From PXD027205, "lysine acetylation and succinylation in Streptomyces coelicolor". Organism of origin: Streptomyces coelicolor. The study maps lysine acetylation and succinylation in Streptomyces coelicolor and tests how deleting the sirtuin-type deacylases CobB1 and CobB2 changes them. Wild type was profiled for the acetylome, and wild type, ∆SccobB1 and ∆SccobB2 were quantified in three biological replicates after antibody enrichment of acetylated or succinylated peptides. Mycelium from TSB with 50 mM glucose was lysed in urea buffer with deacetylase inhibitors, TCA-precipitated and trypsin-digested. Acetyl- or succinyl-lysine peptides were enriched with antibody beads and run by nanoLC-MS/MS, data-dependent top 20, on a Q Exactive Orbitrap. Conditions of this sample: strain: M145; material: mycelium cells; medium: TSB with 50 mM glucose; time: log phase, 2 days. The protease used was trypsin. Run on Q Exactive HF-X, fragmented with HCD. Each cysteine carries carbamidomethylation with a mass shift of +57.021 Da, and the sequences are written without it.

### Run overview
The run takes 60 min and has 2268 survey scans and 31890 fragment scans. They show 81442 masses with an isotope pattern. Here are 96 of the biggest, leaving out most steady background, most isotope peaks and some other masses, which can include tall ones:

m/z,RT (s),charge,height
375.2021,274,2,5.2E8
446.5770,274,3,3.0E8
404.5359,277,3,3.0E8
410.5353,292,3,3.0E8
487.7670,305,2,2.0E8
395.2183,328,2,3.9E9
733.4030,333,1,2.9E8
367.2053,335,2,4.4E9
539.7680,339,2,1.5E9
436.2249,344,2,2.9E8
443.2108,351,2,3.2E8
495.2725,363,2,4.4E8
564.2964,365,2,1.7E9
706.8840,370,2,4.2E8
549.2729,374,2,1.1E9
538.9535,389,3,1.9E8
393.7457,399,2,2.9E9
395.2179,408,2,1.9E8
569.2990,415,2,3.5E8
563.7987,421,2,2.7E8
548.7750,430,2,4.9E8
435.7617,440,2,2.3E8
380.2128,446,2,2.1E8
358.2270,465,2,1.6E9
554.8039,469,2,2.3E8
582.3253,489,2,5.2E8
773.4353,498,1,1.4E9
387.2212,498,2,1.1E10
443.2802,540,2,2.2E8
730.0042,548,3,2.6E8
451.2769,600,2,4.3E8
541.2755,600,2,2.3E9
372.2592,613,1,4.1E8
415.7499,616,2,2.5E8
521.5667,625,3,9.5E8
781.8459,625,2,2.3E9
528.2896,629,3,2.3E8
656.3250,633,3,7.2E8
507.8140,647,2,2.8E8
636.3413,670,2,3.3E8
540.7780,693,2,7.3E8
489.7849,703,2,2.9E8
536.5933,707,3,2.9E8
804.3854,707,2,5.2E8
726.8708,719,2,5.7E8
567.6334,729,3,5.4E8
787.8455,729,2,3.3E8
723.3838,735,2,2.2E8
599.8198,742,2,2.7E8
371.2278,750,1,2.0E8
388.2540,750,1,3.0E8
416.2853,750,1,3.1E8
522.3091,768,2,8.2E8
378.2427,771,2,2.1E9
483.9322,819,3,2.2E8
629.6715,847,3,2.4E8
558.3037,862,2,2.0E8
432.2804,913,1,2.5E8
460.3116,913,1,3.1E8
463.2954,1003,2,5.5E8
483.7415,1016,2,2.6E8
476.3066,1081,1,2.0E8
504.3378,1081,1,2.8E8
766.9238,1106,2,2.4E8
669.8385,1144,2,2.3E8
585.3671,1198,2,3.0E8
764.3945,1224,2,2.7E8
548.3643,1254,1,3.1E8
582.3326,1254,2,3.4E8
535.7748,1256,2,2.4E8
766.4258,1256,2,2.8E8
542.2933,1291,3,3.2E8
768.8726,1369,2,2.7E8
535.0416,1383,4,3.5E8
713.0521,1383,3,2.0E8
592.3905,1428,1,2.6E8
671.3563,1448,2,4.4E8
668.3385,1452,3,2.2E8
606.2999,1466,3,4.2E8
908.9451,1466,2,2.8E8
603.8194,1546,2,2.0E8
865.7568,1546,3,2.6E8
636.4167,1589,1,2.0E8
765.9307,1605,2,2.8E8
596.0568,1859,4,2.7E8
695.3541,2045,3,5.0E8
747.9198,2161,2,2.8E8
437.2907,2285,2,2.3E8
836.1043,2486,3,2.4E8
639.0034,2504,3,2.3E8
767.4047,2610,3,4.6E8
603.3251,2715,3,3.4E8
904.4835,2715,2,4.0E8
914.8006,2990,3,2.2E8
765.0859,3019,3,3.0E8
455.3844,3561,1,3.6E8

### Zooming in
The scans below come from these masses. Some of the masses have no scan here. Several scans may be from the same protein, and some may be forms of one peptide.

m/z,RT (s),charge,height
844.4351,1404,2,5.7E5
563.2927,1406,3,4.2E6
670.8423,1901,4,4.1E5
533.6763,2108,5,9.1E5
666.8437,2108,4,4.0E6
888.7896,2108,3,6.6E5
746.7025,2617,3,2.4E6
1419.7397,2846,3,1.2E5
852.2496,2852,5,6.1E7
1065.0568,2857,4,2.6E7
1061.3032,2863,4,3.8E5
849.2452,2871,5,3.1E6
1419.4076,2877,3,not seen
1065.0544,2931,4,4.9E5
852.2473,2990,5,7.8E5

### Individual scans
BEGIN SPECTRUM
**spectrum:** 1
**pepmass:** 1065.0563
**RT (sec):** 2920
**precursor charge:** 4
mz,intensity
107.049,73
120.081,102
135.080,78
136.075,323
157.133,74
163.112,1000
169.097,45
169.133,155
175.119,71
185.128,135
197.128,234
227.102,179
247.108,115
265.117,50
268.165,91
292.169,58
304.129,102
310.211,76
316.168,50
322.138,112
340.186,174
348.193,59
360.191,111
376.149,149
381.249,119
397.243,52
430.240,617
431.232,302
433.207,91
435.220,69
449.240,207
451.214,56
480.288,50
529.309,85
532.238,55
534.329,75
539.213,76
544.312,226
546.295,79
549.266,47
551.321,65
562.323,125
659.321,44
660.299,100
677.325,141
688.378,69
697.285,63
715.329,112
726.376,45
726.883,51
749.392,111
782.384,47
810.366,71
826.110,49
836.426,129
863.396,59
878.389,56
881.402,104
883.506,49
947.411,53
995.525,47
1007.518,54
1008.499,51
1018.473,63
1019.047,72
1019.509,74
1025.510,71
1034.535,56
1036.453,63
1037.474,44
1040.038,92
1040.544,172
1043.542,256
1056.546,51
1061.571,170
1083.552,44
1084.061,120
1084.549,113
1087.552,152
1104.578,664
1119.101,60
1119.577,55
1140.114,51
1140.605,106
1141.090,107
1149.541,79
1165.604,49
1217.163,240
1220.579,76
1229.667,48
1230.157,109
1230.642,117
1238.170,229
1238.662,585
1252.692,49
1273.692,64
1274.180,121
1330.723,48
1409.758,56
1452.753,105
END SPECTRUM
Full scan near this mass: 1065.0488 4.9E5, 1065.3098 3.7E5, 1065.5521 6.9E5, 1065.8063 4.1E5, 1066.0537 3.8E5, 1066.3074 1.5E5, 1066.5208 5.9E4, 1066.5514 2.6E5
Sequence: ALYTLPELPYDYSALAPVISPEIIELHHDK(carb)HHAAYVK
Match confidence: very weak
Not ruled out: nothing close
Source protein: a variant or close relative of Superoxide dismutase [Fe-Zn] 1 (sodF1, O51917), if the peptide is right
Fragment ions: y_21 2+ 1238.662, Y immonium 136.075, b_4-H2O 431.232, b_5-H2O 544.312, b_4 449.240, internal-LPE 340.186, y_17 2+ 1040.544, internal-PYD 376.149, b_2 185.128, b_5 562.323, y_22 2+ 1274.180, y_18 2+ 1084.061, internal-LAPV 381.249, internal-PELPYD 715.329, internal-YSA 322.138, y_21-NH3 2+ 1230.157, y_19 2+ 1140.605, internal-YSA-H2O 304.129, internal-APV 268.165, internal-PVI 310.211, internal-PYDY 539.213, a_5 534.329, a_2 157.133, y_6 688.378, y_5 551.321, internal-PYDYSA 697.285, b_3 348.193, y_25 2+ 1409.758, y_29 3+ 1119.577, internal-PVIS 397.243, y_4 480.288, y_21 3+ 826.110, y_21-H2O 2+ 1229.667, y_23 2+ 1330.723

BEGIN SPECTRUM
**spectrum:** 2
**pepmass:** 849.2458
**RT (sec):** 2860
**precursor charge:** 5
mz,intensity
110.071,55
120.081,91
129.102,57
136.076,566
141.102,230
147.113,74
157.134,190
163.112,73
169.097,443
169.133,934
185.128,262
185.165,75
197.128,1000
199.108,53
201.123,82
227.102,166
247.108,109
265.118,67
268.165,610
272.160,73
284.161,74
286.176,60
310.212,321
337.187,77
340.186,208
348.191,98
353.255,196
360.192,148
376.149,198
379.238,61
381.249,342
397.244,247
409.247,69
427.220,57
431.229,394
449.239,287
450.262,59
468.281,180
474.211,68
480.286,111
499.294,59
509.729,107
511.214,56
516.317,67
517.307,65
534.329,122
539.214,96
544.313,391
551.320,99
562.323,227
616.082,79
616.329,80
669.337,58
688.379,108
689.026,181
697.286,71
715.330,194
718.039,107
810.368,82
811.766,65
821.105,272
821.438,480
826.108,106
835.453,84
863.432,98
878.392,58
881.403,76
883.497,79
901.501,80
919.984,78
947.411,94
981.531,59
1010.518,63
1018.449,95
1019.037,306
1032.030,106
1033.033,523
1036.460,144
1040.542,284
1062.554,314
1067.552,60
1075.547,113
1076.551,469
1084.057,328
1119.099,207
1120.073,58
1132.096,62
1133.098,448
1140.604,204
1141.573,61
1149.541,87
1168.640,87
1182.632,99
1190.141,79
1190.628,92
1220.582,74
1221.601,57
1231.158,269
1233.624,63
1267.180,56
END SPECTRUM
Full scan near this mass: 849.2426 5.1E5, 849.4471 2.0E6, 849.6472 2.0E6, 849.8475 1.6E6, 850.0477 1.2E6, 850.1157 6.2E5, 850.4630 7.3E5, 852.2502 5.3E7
Sequence: ALYTLPELPYDYSALAPVISPEIIELHHDK(fo)HHAAYVK
Match confidence: moderate
Not ruled out: nothing close
Source protein: a variant or close relative of Superoxide dismutase [Fe-Zn] 1 (sodF1, O51917), if the peptide is right
Fragment ions: internal-APV 268.165, Y immonium 136.076, y_17 2+ 1033.033, y_21 3+ isotope 821.438, y_18 2+ 1076.551, y_19 2+ 1133.098, b_4-H2O 431.229, b_5-H2O 544.313, internal-LAPV 381.249, internal-PVI 310.212, b_4 449.239, y_21 3+ 821.105, y_21 2+ 1231.158, b_2 185.128, internal-PVIS 397.244, b_5 562.323, internal-LPE 340.186, internal-PYD 376.149, internal-PELPYD 715.330, a_2 157.134, y_17 3+ 689.026, a_5 534.329, y_4 480.286, y_6 688.379, y_18 3+ 718.039, y_5 551.320, y_20 2+ 1182.632, b_3 348.191, y_14 2+ 863.432, internal-PYDY 539.214, b_8 901.501, b_8-H2O 883.497, y_15 2+ 919.984, y_1 147.113, internal-SAL 272.160, internal-PYDYSA 697.286, y_3 409.247, y_10 1233.624, y_18-H2O 2+ 1067.552, y_8 981.531, internal-ISPE 427.220, y_1-H2O 129.102, H immonium 110.071

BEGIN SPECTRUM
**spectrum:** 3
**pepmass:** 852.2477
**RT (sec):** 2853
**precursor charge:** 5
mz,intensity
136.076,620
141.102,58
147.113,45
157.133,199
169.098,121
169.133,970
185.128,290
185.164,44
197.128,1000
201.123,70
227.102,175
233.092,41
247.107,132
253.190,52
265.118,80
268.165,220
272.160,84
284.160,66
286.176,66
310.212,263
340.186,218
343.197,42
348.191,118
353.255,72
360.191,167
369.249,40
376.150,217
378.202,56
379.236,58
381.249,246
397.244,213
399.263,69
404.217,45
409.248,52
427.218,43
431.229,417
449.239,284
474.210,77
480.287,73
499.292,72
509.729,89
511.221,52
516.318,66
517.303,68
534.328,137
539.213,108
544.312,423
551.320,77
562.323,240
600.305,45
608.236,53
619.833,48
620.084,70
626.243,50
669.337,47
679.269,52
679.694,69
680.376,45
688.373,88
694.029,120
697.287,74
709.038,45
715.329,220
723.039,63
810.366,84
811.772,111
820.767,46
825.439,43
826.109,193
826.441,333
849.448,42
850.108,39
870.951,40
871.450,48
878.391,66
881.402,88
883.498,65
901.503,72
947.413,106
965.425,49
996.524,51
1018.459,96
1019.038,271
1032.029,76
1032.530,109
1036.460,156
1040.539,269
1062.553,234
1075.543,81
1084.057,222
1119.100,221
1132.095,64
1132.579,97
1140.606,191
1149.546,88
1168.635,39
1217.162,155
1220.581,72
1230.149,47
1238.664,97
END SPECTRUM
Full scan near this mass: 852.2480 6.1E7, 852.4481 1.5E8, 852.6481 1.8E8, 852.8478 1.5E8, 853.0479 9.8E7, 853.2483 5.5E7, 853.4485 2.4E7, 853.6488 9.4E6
Sequence: not identified

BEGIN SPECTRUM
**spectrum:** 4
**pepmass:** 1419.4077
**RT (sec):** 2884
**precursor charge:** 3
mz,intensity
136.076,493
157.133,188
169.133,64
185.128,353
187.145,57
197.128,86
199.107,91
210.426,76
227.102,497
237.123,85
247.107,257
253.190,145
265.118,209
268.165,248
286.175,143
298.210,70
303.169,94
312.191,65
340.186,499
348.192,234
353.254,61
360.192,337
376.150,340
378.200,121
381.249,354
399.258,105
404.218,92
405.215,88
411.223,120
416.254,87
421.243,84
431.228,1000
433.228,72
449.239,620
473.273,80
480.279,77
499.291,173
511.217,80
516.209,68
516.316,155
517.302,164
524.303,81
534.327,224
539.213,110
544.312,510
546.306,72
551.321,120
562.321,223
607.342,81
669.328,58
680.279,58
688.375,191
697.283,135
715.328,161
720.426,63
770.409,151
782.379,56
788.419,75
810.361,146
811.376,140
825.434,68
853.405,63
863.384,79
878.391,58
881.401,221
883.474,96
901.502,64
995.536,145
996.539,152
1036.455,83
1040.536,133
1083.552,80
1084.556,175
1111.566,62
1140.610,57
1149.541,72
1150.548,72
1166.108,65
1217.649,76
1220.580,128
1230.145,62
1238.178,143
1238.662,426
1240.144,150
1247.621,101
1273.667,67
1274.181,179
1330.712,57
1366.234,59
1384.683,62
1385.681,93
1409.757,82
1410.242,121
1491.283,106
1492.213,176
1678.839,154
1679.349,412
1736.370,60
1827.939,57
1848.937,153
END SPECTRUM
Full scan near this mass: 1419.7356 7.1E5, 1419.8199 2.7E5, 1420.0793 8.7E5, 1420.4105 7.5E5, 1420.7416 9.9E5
Sequence: ALYTLPELPYDYSALAPVISPEIIELHHDK(ac)HHAAYVK
Match confidence: strong
Not ruled out: nothing close
Source protein: a variant or close relative of Superoxide dismutase [Fe-Zn] 1 (sodF1, O51917)
Fragment ions: b_4-H2O 431.228, b_4 449.239, b_5-H2O 544.312, internal-LPE 340.186, Y immonium 136.076, internal-LAPV 381.249, b_2 185.128, internal-PYD 376.150, internal-LYT-H2O 360.192, internal-APV 268.165, b_3 348.192, a_5 534.327, b_5 562.321, y_6 688.375, a_2 157.133, internal-PELPYD 715.328, y_8 isotope 996.539, b_7-H2O 770.409, y_8 995.536, internal-PYDYSA 697.283, internal-LYT 378.200, y_5 551.321, internal-PYDY 539.213, y_10 1247.621, y_11 isotope 1385.681, internal-AAYV 405.215, a_4 421.243, y_18 2+ 1083.552, y_4 480.279, b_7 788.419, y_7 825.434, y_22 2+ 1273.667, internal-TLP 312.191, b_8 901.502, y_11 1384.683

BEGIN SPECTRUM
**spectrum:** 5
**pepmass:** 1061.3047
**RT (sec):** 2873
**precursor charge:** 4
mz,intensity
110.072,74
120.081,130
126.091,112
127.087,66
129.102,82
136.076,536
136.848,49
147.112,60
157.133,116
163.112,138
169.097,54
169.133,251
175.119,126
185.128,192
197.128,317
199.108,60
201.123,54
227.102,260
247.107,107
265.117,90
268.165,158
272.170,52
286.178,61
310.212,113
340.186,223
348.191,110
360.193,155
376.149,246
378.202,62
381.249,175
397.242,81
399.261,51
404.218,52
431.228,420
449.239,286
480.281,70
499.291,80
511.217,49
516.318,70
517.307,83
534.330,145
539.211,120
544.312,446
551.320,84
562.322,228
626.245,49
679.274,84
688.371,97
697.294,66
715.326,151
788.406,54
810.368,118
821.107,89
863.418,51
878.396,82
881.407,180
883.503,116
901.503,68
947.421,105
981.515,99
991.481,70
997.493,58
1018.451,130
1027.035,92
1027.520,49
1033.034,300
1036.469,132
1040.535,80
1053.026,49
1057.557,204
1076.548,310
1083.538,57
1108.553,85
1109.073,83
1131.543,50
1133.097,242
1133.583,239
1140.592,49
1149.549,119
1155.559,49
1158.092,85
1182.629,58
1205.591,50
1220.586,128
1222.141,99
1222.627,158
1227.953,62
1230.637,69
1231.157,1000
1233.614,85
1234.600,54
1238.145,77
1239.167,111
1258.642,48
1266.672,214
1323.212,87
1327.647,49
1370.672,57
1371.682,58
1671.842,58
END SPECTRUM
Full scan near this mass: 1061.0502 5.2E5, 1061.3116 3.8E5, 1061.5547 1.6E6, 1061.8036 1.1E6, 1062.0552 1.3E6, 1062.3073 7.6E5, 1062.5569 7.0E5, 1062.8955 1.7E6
Compared with scan 4, this peptide measures about 14.01 Da lighter. Recurring here: scan 4's b_2, b_3, b_4, b_5, b_8, y_4, y_5 and y_6. Shifted by that mass, divided by the ion's charge: that scan's y_10 to 1233.614, y_11 to 1370.672, y_18 2+ to 1076.548, y_22 2+ to 1266.672.
Sequence: ALYTLPELPYDYSALAPVISPEIIELHHDK(fo)HHAAYVK
Match confidence: strong
Not ruled out: nothing close
Source protein: a variant or close relative of Superoxide dismutase [Fe-Zn] 1 (sodF1, O51917)
Fragment ions: y_21 2+ 1231.157, Y immonium 136.076, b_5-H2O 544.312, b_4-H2O 431.228, internal-PV 197.128, y_18 2+ 1076.548, y_17 2+ 1033.034, b_4 449.239, internal-PE 227.102, internal-PV-CO 169.133, internal-PYD 376.149, y_19 2+ 1133.097, b_5 562.322, internal-LPE 340.186, y_22 2+ 1266.672, b_2 185.128, internal-LAPV 381.249, y_21-NH3 2+ 1222.627, internal-APV 268.165, internal-LYT-H2O 360.193, internal-PELPYD 715.326, a_5 534.330, internal-PYDY 539.211, a_2 157.133, internal-PVI 310.212, b_3 348.191, internal-YT-H2O 247.107, y_21-H2O 2+ 1222.141, y_6 688.371, internal-YT 265.117, y_21 3+ 821.107, y_23 2+ 1323.212, y_10 1233.614, y_5 551.320, y_1-H2O 129.102, internal-PVIS 397.242, H immonium 110.072, y_4 480.281, b_8 901.503, internal-LYT 378.202, internal-PE-CO 199.108, y_1 147.112, y_20 2+ 1182.629, y_11 isotope 1371.682, y_11 1370.672, internal-AP 169.097, internal-IS 201.123, internal-PYDYS 626.245, b_11-H2O 1258.642

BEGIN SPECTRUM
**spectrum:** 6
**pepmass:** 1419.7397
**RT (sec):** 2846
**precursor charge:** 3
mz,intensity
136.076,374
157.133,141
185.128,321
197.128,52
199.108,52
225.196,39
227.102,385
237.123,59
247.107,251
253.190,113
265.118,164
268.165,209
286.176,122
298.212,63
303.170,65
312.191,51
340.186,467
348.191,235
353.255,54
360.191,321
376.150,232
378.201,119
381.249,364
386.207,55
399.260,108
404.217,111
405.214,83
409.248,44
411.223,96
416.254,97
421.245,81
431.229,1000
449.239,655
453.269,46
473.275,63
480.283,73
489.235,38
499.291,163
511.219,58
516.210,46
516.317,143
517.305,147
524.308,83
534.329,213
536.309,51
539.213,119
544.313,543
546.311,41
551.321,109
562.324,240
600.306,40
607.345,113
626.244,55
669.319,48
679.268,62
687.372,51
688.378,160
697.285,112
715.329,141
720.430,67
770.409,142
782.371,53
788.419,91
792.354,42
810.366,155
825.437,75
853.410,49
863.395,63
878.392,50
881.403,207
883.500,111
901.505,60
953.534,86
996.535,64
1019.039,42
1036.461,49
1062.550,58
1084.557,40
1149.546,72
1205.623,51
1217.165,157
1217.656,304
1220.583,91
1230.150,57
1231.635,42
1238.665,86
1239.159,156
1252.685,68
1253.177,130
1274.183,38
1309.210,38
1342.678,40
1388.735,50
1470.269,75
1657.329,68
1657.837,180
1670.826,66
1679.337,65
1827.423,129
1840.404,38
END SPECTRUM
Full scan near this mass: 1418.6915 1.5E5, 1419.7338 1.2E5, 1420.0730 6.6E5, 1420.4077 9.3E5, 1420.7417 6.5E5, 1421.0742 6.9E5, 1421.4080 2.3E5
Sequence: no confident match

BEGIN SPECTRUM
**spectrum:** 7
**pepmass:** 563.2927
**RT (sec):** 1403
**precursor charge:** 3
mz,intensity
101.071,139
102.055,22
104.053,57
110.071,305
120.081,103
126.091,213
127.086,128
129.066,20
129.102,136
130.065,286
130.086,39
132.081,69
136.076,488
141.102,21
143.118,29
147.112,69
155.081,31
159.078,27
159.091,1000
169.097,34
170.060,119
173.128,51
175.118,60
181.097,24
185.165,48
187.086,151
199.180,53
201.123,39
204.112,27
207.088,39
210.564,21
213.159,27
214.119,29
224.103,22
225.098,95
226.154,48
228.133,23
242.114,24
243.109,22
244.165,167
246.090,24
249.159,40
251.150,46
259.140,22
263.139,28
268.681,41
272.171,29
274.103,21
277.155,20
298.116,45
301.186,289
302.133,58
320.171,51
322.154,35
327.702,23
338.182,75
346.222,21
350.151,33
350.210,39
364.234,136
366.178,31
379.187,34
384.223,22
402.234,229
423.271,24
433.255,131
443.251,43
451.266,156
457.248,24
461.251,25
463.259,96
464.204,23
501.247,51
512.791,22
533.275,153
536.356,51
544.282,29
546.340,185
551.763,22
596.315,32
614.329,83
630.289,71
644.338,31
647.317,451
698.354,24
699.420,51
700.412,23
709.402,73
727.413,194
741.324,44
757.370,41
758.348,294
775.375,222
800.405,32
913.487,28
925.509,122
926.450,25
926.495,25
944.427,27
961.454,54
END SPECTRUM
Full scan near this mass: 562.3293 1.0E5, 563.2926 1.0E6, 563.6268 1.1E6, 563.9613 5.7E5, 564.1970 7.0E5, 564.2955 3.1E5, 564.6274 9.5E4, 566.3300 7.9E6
Sequence: ILHSIYWQNMTGPK
Match confidence: very strong
Not ruled out: nothing close
Source protein: a variant or close relative of Superoxide dismutase [Fe-Zn] 1 (sodF1, O51917)
Fragment ions: W immonium 159.091, Y immonium 136.076, y_6 647.317, H immonium 110.071, y_7-NH3 758.348, y_3 301.186, y_4 402.234, y_7 775.375, b_6 727.413, b_5-H2O 546.340, y_2 244.165, b_4 451.266, y_5 533.275, Q immonium 101.071, b_3 364.234, y_1-H2O 129.102, b_4-H2O 433.255, internal-GP-CO 127.086, internal-HS 225.098, internal-LHS 338.182, b_6-H2O 709.402, y_6-NH3 630.289, y_1 147.112, M immonium 104.053, y_8 961.454, a_2 199.180, internal-HSIY 501.247, internal-SI-CO 173.128, internal-LHS-H2O 320.171, a_6 699.420, y_2-H2O 226.154, internal-LH 251.150, y_7-H2O 757.370, internal-IY-CO 249.159, internal-SI 201.123, y_1-NH3 130.086, internal-HS-H2O 207.088, internal-YW-CO 322.154, y_7-H2O 2+ 379.187, internal-YW 350.151, internal-GP 155.081, b_7 913.487, y_8-NH3 944.427, internal-NM 246.090, a_4 423.271, b_7 2+ 457.248, y_4-H2O 384.223, internal-QN 243.109, b_3-H2O 346.222, internal-IY 277.155

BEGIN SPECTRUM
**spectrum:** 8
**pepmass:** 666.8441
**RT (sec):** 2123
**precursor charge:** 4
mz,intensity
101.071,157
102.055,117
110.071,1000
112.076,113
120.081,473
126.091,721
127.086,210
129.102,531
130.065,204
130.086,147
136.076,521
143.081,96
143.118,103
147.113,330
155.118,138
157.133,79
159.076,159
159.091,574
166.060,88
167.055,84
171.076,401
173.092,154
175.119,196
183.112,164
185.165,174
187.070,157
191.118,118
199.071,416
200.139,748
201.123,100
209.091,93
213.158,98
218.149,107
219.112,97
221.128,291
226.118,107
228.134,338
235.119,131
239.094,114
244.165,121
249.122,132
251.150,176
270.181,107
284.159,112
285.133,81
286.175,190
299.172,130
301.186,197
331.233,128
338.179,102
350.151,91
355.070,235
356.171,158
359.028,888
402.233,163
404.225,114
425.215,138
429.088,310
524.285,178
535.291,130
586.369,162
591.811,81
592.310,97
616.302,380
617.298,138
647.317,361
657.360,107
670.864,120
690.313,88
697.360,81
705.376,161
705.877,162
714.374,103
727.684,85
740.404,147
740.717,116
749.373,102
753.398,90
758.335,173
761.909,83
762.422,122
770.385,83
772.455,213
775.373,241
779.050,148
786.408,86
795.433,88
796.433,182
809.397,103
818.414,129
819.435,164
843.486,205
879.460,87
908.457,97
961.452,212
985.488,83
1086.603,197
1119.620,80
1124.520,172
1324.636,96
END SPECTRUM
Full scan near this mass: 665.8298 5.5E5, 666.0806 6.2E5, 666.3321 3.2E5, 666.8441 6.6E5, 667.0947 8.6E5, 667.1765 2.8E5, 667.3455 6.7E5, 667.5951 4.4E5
Compared with scan 7, the neutral mass is about 976.49 Da heavier. The peaks in common include scan 7's y_1, y_2, y_3, y_4, y_6, y_7 and y_8.
Sequence: NLAFHLSGHILHSIYWQNMTGPK
Match confidence: very strong
Not ruled out: nothing close
Source protein: a variant or close relative of Superoxide dismutase [Fe-Zn] 1 (sodF1, O51917)
Fragment ions: H immonium 110.071, a_2 200.139, W immonium 159.091, y_1-H2O 129.102, Y immonium 136.076, F immonium 120.081, y_6 647.317, b_2 228.134, y_1 147.113, y_7 775.373, y_8 961.452, y_3 301.186, y_9 1124.520, y_4 402.233, b_13-H2O 2+ isotope 705.877, b_13-H2O 2+ 705.376, internal-AFH 356.171, Q immonium 101.071, y_1-NH3 130.086, b_3 299.172, y_2 244.165, b_12 2+ 670.864, y_3-NH3 284.159, b_13 2+ 714.374, internal-HLS 338.179, y_11 1324.636, b_14-H2O 2+ 761.909

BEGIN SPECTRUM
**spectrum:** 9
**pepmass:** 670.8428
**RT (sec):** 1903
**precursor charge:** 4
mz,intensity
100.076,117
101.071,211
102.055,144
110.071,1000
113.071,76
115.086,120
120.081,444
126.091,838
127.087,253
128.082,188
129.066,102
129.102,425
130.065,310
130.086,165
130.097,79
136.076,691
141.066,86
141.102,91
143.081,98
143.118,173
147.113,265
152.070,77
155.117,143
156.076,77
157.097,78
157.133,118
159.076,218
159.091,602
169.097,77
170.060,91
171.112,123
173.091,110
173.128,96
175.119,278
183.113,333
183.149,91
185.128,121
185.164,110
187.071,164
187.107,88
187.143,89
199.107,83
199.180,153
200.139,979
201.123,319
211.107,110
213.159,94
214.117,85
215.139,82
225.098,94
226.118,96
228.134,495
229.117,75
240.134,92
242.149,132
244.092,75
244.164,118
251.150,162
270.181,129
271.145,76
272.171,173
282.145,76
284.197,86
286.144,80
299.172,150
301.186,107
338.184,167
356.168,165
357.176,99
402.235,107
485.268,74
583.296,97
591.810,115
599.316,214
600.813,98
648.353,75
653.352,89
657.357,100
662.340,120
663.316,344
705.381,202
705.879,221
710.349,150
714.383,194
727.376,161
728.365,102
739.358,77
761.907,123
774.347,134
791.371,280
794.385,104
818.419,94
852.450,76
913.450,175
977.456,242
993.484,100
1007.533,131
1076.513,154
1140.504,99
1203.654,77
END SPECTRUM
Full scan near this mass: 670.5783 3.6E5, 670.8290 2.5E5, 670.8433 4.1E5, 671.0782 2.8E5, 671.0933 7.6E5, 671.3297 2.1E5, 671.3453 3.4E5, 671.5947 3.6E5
Relative to scan 8, this peptide measures about 15.99 Da heavier. The peaks in common include that scan's b_2, b_3, b_13 2+, y_1, y_2, y_3 and y_4. Shifted by that mass: that scan's y_6 to 663.316, y_7 to 791.371, y_8 to 977.456, y_9 to 1140.504.
Sequence: NLAFHLSGHILHSIYWQNM(ox)TGPK
Match confidence: very strong
Not ruled out: nothing close
Source protein: a variant or close relative of Superoxide dismutase [Fe-Zn] 1 (sodF1, O51917)
Fragment ions: H immonium 110.071, a_2 200.139, Y immonium 136.076, W immonium 159.091, b_2 228.134, F immonium 120.081, y_1-H2O 129.102, y_6 663.316, internal-LS-H2O 183.113, internal-LS 201.123, y_7 791.371, y_1 147.113, y_8 977.456, b_13-NH3 2+ 705.879, internal-TG 159.076, y_6-CH4SO 599.316, Q immonium 101.071, b_13-H2O 2+ 705.381, b_13 2+ 714.383, y_8-CH4SO 913.450, internal-HLS 338.184, y_1-NH3 130.086, internal-HL 251.150, y_7-CH4SO 727.376, y_9-CH4SO 1076.513, b_3 299.172, y_7-NH3 774.347, b_14-H2O 2+ 761.907, internal-LA 185.128, y_17 3+ 662.340, internal-LA-CO 157.133, y_2 244.164, b_2-NH3 211.107, y_4 402.235, y_3 301.186, y_9 1140.504, b_5 583.296, internal-LS-CO 173.128, y_21 3+ 818.419, internal-HS 225.098, internal-TG-H2O 141.066, y_12 2+ 739.358, b_11 1203.654, b_3-NH3 282.145, b_15 2+ 852.450

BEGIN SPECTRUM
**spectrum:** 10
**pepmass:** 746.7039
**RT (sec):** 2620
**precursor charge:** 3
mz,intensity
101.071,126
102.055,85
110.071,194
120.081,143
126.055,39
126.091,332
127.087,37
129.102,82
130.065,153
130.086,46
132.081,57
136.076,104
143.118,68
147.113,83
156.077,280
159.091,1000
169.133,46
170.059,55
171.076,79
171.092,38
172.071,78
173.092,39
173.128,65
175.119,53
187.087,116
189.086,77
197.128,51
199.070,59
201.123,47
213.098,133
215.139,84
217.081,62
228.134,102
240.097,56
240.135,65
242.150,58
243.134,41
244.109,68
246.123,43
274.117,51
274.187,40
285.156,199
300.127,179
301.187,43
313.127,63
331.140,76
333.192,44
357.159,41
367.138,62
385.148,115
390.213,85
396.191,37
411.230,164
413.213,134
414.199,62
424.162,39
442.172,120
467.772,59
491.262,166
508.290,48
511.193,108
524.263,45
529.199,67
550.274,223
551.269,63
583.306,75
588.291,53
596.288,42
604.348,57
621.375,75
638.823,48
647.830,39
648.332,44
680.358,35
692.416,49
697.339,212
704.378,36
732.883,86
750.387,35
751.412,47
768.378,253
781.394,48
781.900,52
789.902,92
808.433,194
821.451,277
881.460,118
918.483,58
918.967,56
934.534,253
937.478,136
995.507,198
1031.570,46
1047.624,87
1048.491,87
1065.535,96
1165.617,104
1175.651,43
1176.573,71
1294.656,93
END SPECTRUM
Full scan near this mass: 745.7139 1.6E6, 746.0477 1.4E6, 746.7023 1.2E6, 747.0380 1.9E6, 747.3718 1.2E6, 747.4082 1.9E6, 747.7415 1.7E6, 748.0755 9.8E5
Sequence: ESWGSINGLEK(ac)NLAFHLSGH
Match confidence: very strong
Not ruled out: nothing close
Source protein: a variant or close relative of Superoxide dismutase [Fe-Zn] 1 (sodF1, O51917)
Fragment ions: W immonium 159.091, K(ac)-NH3 immonium 126.091, y_1 156.077, y_7 768.378, y_5 550.274, y_6 697.339, internal-K(ac)N 285.156, y_9 995.507, H immonium 110.071, y_3 300.127, F immonium 120.081, y_4 413.213, y_2 213.098, b_4-H2O 442.172, y_8 881.460, b_3-H2O 385.148, y_10 1165.617, internal-IN 228.134, y_11 1294.656, y_14 2+ 789.902, y_13 2+ 732.883, a_1 102.055, internal-LE-CO 215.139, internal-NG 172.071, a_2 189.086, internal-SWG 331.140, y_10 2+ 583.306, K(ac) immonium 143.118, internal-WG 244.109, b_5-H2O 529.199, internal-SI-CO 173.128, internal-SWG-H2O 313.127, b_2 217.081, internal-EK(ac)N 414.199, b_2-H2O 199.070, y_17 2+ 918.483, y_14-NH3 2+ isotope 781.900, internal-SW 274.117, y_14-NH3 2+ 781.394, y_11-H2O 2+ 638.823, internal-SI 201.123, y_11 2+ isotope 648.332, internal-SW-CO 246.123, internal-LE 243.134, y_11 2+ 647.830, y_12 2+ 704.378

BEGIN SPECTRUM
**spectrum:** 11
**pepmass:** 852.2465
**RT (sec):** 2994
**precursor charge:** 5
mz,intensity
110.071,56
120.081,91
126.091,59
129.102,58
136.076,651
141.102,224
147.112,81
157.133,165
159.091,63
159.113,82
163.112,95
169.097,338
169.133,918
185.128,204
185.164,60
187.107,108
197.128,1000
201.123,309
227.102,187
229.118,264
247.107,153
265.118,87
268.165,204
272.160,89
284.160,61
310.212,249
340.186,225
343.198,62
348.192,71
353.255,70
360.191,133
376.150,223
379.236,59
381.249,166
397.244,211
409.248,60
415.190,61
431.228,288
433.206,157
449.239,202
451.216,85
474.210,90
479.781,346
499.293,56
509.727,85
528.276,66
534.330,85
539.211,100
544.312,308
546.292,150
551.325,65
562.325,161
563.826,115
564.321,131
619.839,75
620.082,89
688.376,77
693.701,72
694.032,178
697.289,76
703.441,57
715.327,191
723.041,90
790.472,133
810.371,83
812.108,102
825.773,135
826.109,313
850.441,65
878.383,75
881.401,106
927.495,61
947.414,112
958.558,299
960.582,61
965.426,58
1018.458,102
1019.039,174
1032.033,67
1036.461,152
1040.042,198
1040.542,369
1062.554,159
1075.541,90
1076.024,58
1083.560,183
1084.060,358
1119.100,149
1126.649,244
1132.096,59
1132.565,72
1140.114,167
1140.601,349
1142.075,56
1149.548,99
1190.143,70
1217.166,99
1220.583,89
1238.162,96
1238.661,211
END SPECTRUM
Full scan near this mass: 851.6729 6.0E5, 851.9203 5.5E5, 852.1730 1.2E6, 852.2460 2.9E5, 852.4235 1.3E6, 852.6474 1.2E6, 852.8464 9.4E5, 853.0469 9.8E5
Sequence: ALYTLPELPYDYSALAPVISPEIIELHHDK(carb)HHAAYVK
Match confidence: very weak
Not ruled out: nothing close
Source protein: a variant or close relative of Superoxide dismutase [Fe-Zn] 1 (sodF1, O51917), if the peptide is right
Fragment ions: Y immonium 136.076, y_17 2+ 1040.542, y_18 2+ 1084.060, y_19 2+ 1140.601, y_21 3+ 826.109, b_5-H2O 544.312, b_4-H2O 431.228, internal-PVI 310.212, internal-LPE 340.186, internal-PYD 376.150, internal-PVIS 397.244, y_21 2+ 1238.661, internal-APV 268.165, b_2 185.128, b_4 449.239, internal-PELPYD 715.327, y_17 3+ 694.032, internal-LAPV 381.249, a_2 157.133, b_5 562.325, y_18-NH3 2+ 1075.541, y_18 3+ 723.041, internal-SAL 272.160, a_5 534.330, y_1 147.112, y_6 688.376, internal-PYDYSA 697.289, b_3 348.192, y_20 2+ 1190.143, y_17-NH3 2+ 1032.033, y_5 551.325, internal-SALA 343.198, y_15 2+ 927.495, y_3 409.248, y_19-NH3 2+ 1132.096, y_1-H2O 129.102, H immonium 110.071

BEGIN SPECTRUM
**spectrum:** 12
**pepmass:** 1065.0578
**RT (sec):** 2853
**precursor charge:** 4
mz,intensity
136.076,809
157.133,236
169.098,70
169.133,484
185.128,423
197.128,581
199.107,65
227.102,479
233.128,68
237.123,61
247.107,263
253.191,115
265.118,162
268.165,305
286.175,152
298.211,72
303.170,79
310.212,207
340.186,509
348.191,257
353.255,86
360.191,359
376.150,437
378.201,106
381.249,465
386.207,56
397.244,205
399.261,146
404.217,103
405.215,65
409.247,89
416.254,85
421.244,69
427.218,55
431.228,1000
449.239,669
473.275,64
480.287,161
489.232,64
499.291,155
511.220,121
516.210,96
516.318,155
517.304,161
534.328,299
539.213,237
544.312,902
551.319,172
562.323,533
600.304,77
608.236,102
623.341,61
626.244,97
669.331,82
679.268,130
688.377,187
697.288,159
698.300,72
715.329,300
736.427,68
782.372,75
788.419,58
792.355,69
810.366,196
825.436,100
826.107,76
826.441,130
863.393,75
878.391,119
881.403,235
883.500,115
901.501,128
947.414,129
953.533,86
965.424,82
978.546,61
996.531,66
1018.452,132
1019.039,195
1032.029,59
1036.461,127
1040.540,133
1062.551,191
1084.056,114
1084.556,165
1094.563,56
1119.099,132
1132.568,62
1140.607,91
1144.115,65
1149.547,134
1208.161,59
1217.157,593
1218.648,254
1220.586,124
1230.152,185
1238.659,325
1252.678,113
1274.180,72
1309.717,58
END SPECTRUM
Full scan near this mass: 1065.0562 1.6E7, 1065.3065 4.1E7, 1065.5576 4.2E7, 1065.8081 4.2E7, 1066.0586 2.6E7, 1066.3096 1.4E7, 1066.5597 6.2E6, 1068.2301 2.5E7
Sequence: none found

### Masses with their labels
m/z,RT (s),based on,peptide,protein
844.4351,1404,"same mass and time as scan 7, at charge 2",ILHSIYWQNMTGPK,a variant or close relative of sodF1
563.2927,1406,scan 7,ILHSIYWQNMTGPK,a variant or close relative of sodF1
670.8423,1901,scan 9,NLAFHLSGHILHSIYWQNM(ox)TGPK,a variant or close relative of sodF1
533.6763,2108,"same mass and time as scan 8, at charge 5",NLAFHLSGHILHSIYWQNMTGPK,a variant or close relative of sodF1
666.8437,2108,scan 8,NLAFHLSGHILHSIYWQNMTGPK,a variant or close relative of sodF1
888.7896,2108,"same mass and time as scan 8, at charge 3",NLAFHLSGHILHSIYWQNMTGPK,a variant or close relative of sodF1
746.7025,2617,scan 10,ESWGSINGLEK(ac)NLAFHLSGH,a variant or close relative of sodF1
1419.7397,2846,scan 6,unknown,-
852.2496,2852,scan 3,unknown,-
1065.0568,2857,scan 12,unknown,-
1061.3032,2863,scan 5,ALYTLPELPYDYSALAPVISPEIIELHHDK(fo)HHAAYVK,a variant or close relative of sodF1
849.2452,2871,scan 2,ALYTLPELPYDYSALAPVISPEIIELHHDK(fo)HHAAYVK (uncertain),"a variant or close relative of sodF1, if the peptide is right"
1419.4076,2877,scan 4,ALYTLPELPYDYSALAPVISPEIIELHHDK(ac)HHAAYVK,a variant or close relative of sodF1
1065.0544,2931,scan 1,ALYTLPELPYDYSALAPVISPEIIELHHDK(carb)HHAAYVK (only a guess),"a variant or close relative of sodF1, if the peptide is right"
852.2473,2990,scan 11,ALYTLPELPYDYSALAPVISPEIIELHHDK(carb)HHAAYVK (only a guess),"a variant or close relative of sodF1, if the peptide is right"

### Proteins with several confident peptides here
- Scans 4, 5, 7, 8, 9 and 10: 4 peptides of Superoxide dismutase [Fe-Zn] 1 (sodF1, O51917) or of its close relatives. Scans 1, 2 and 11 may belong here too.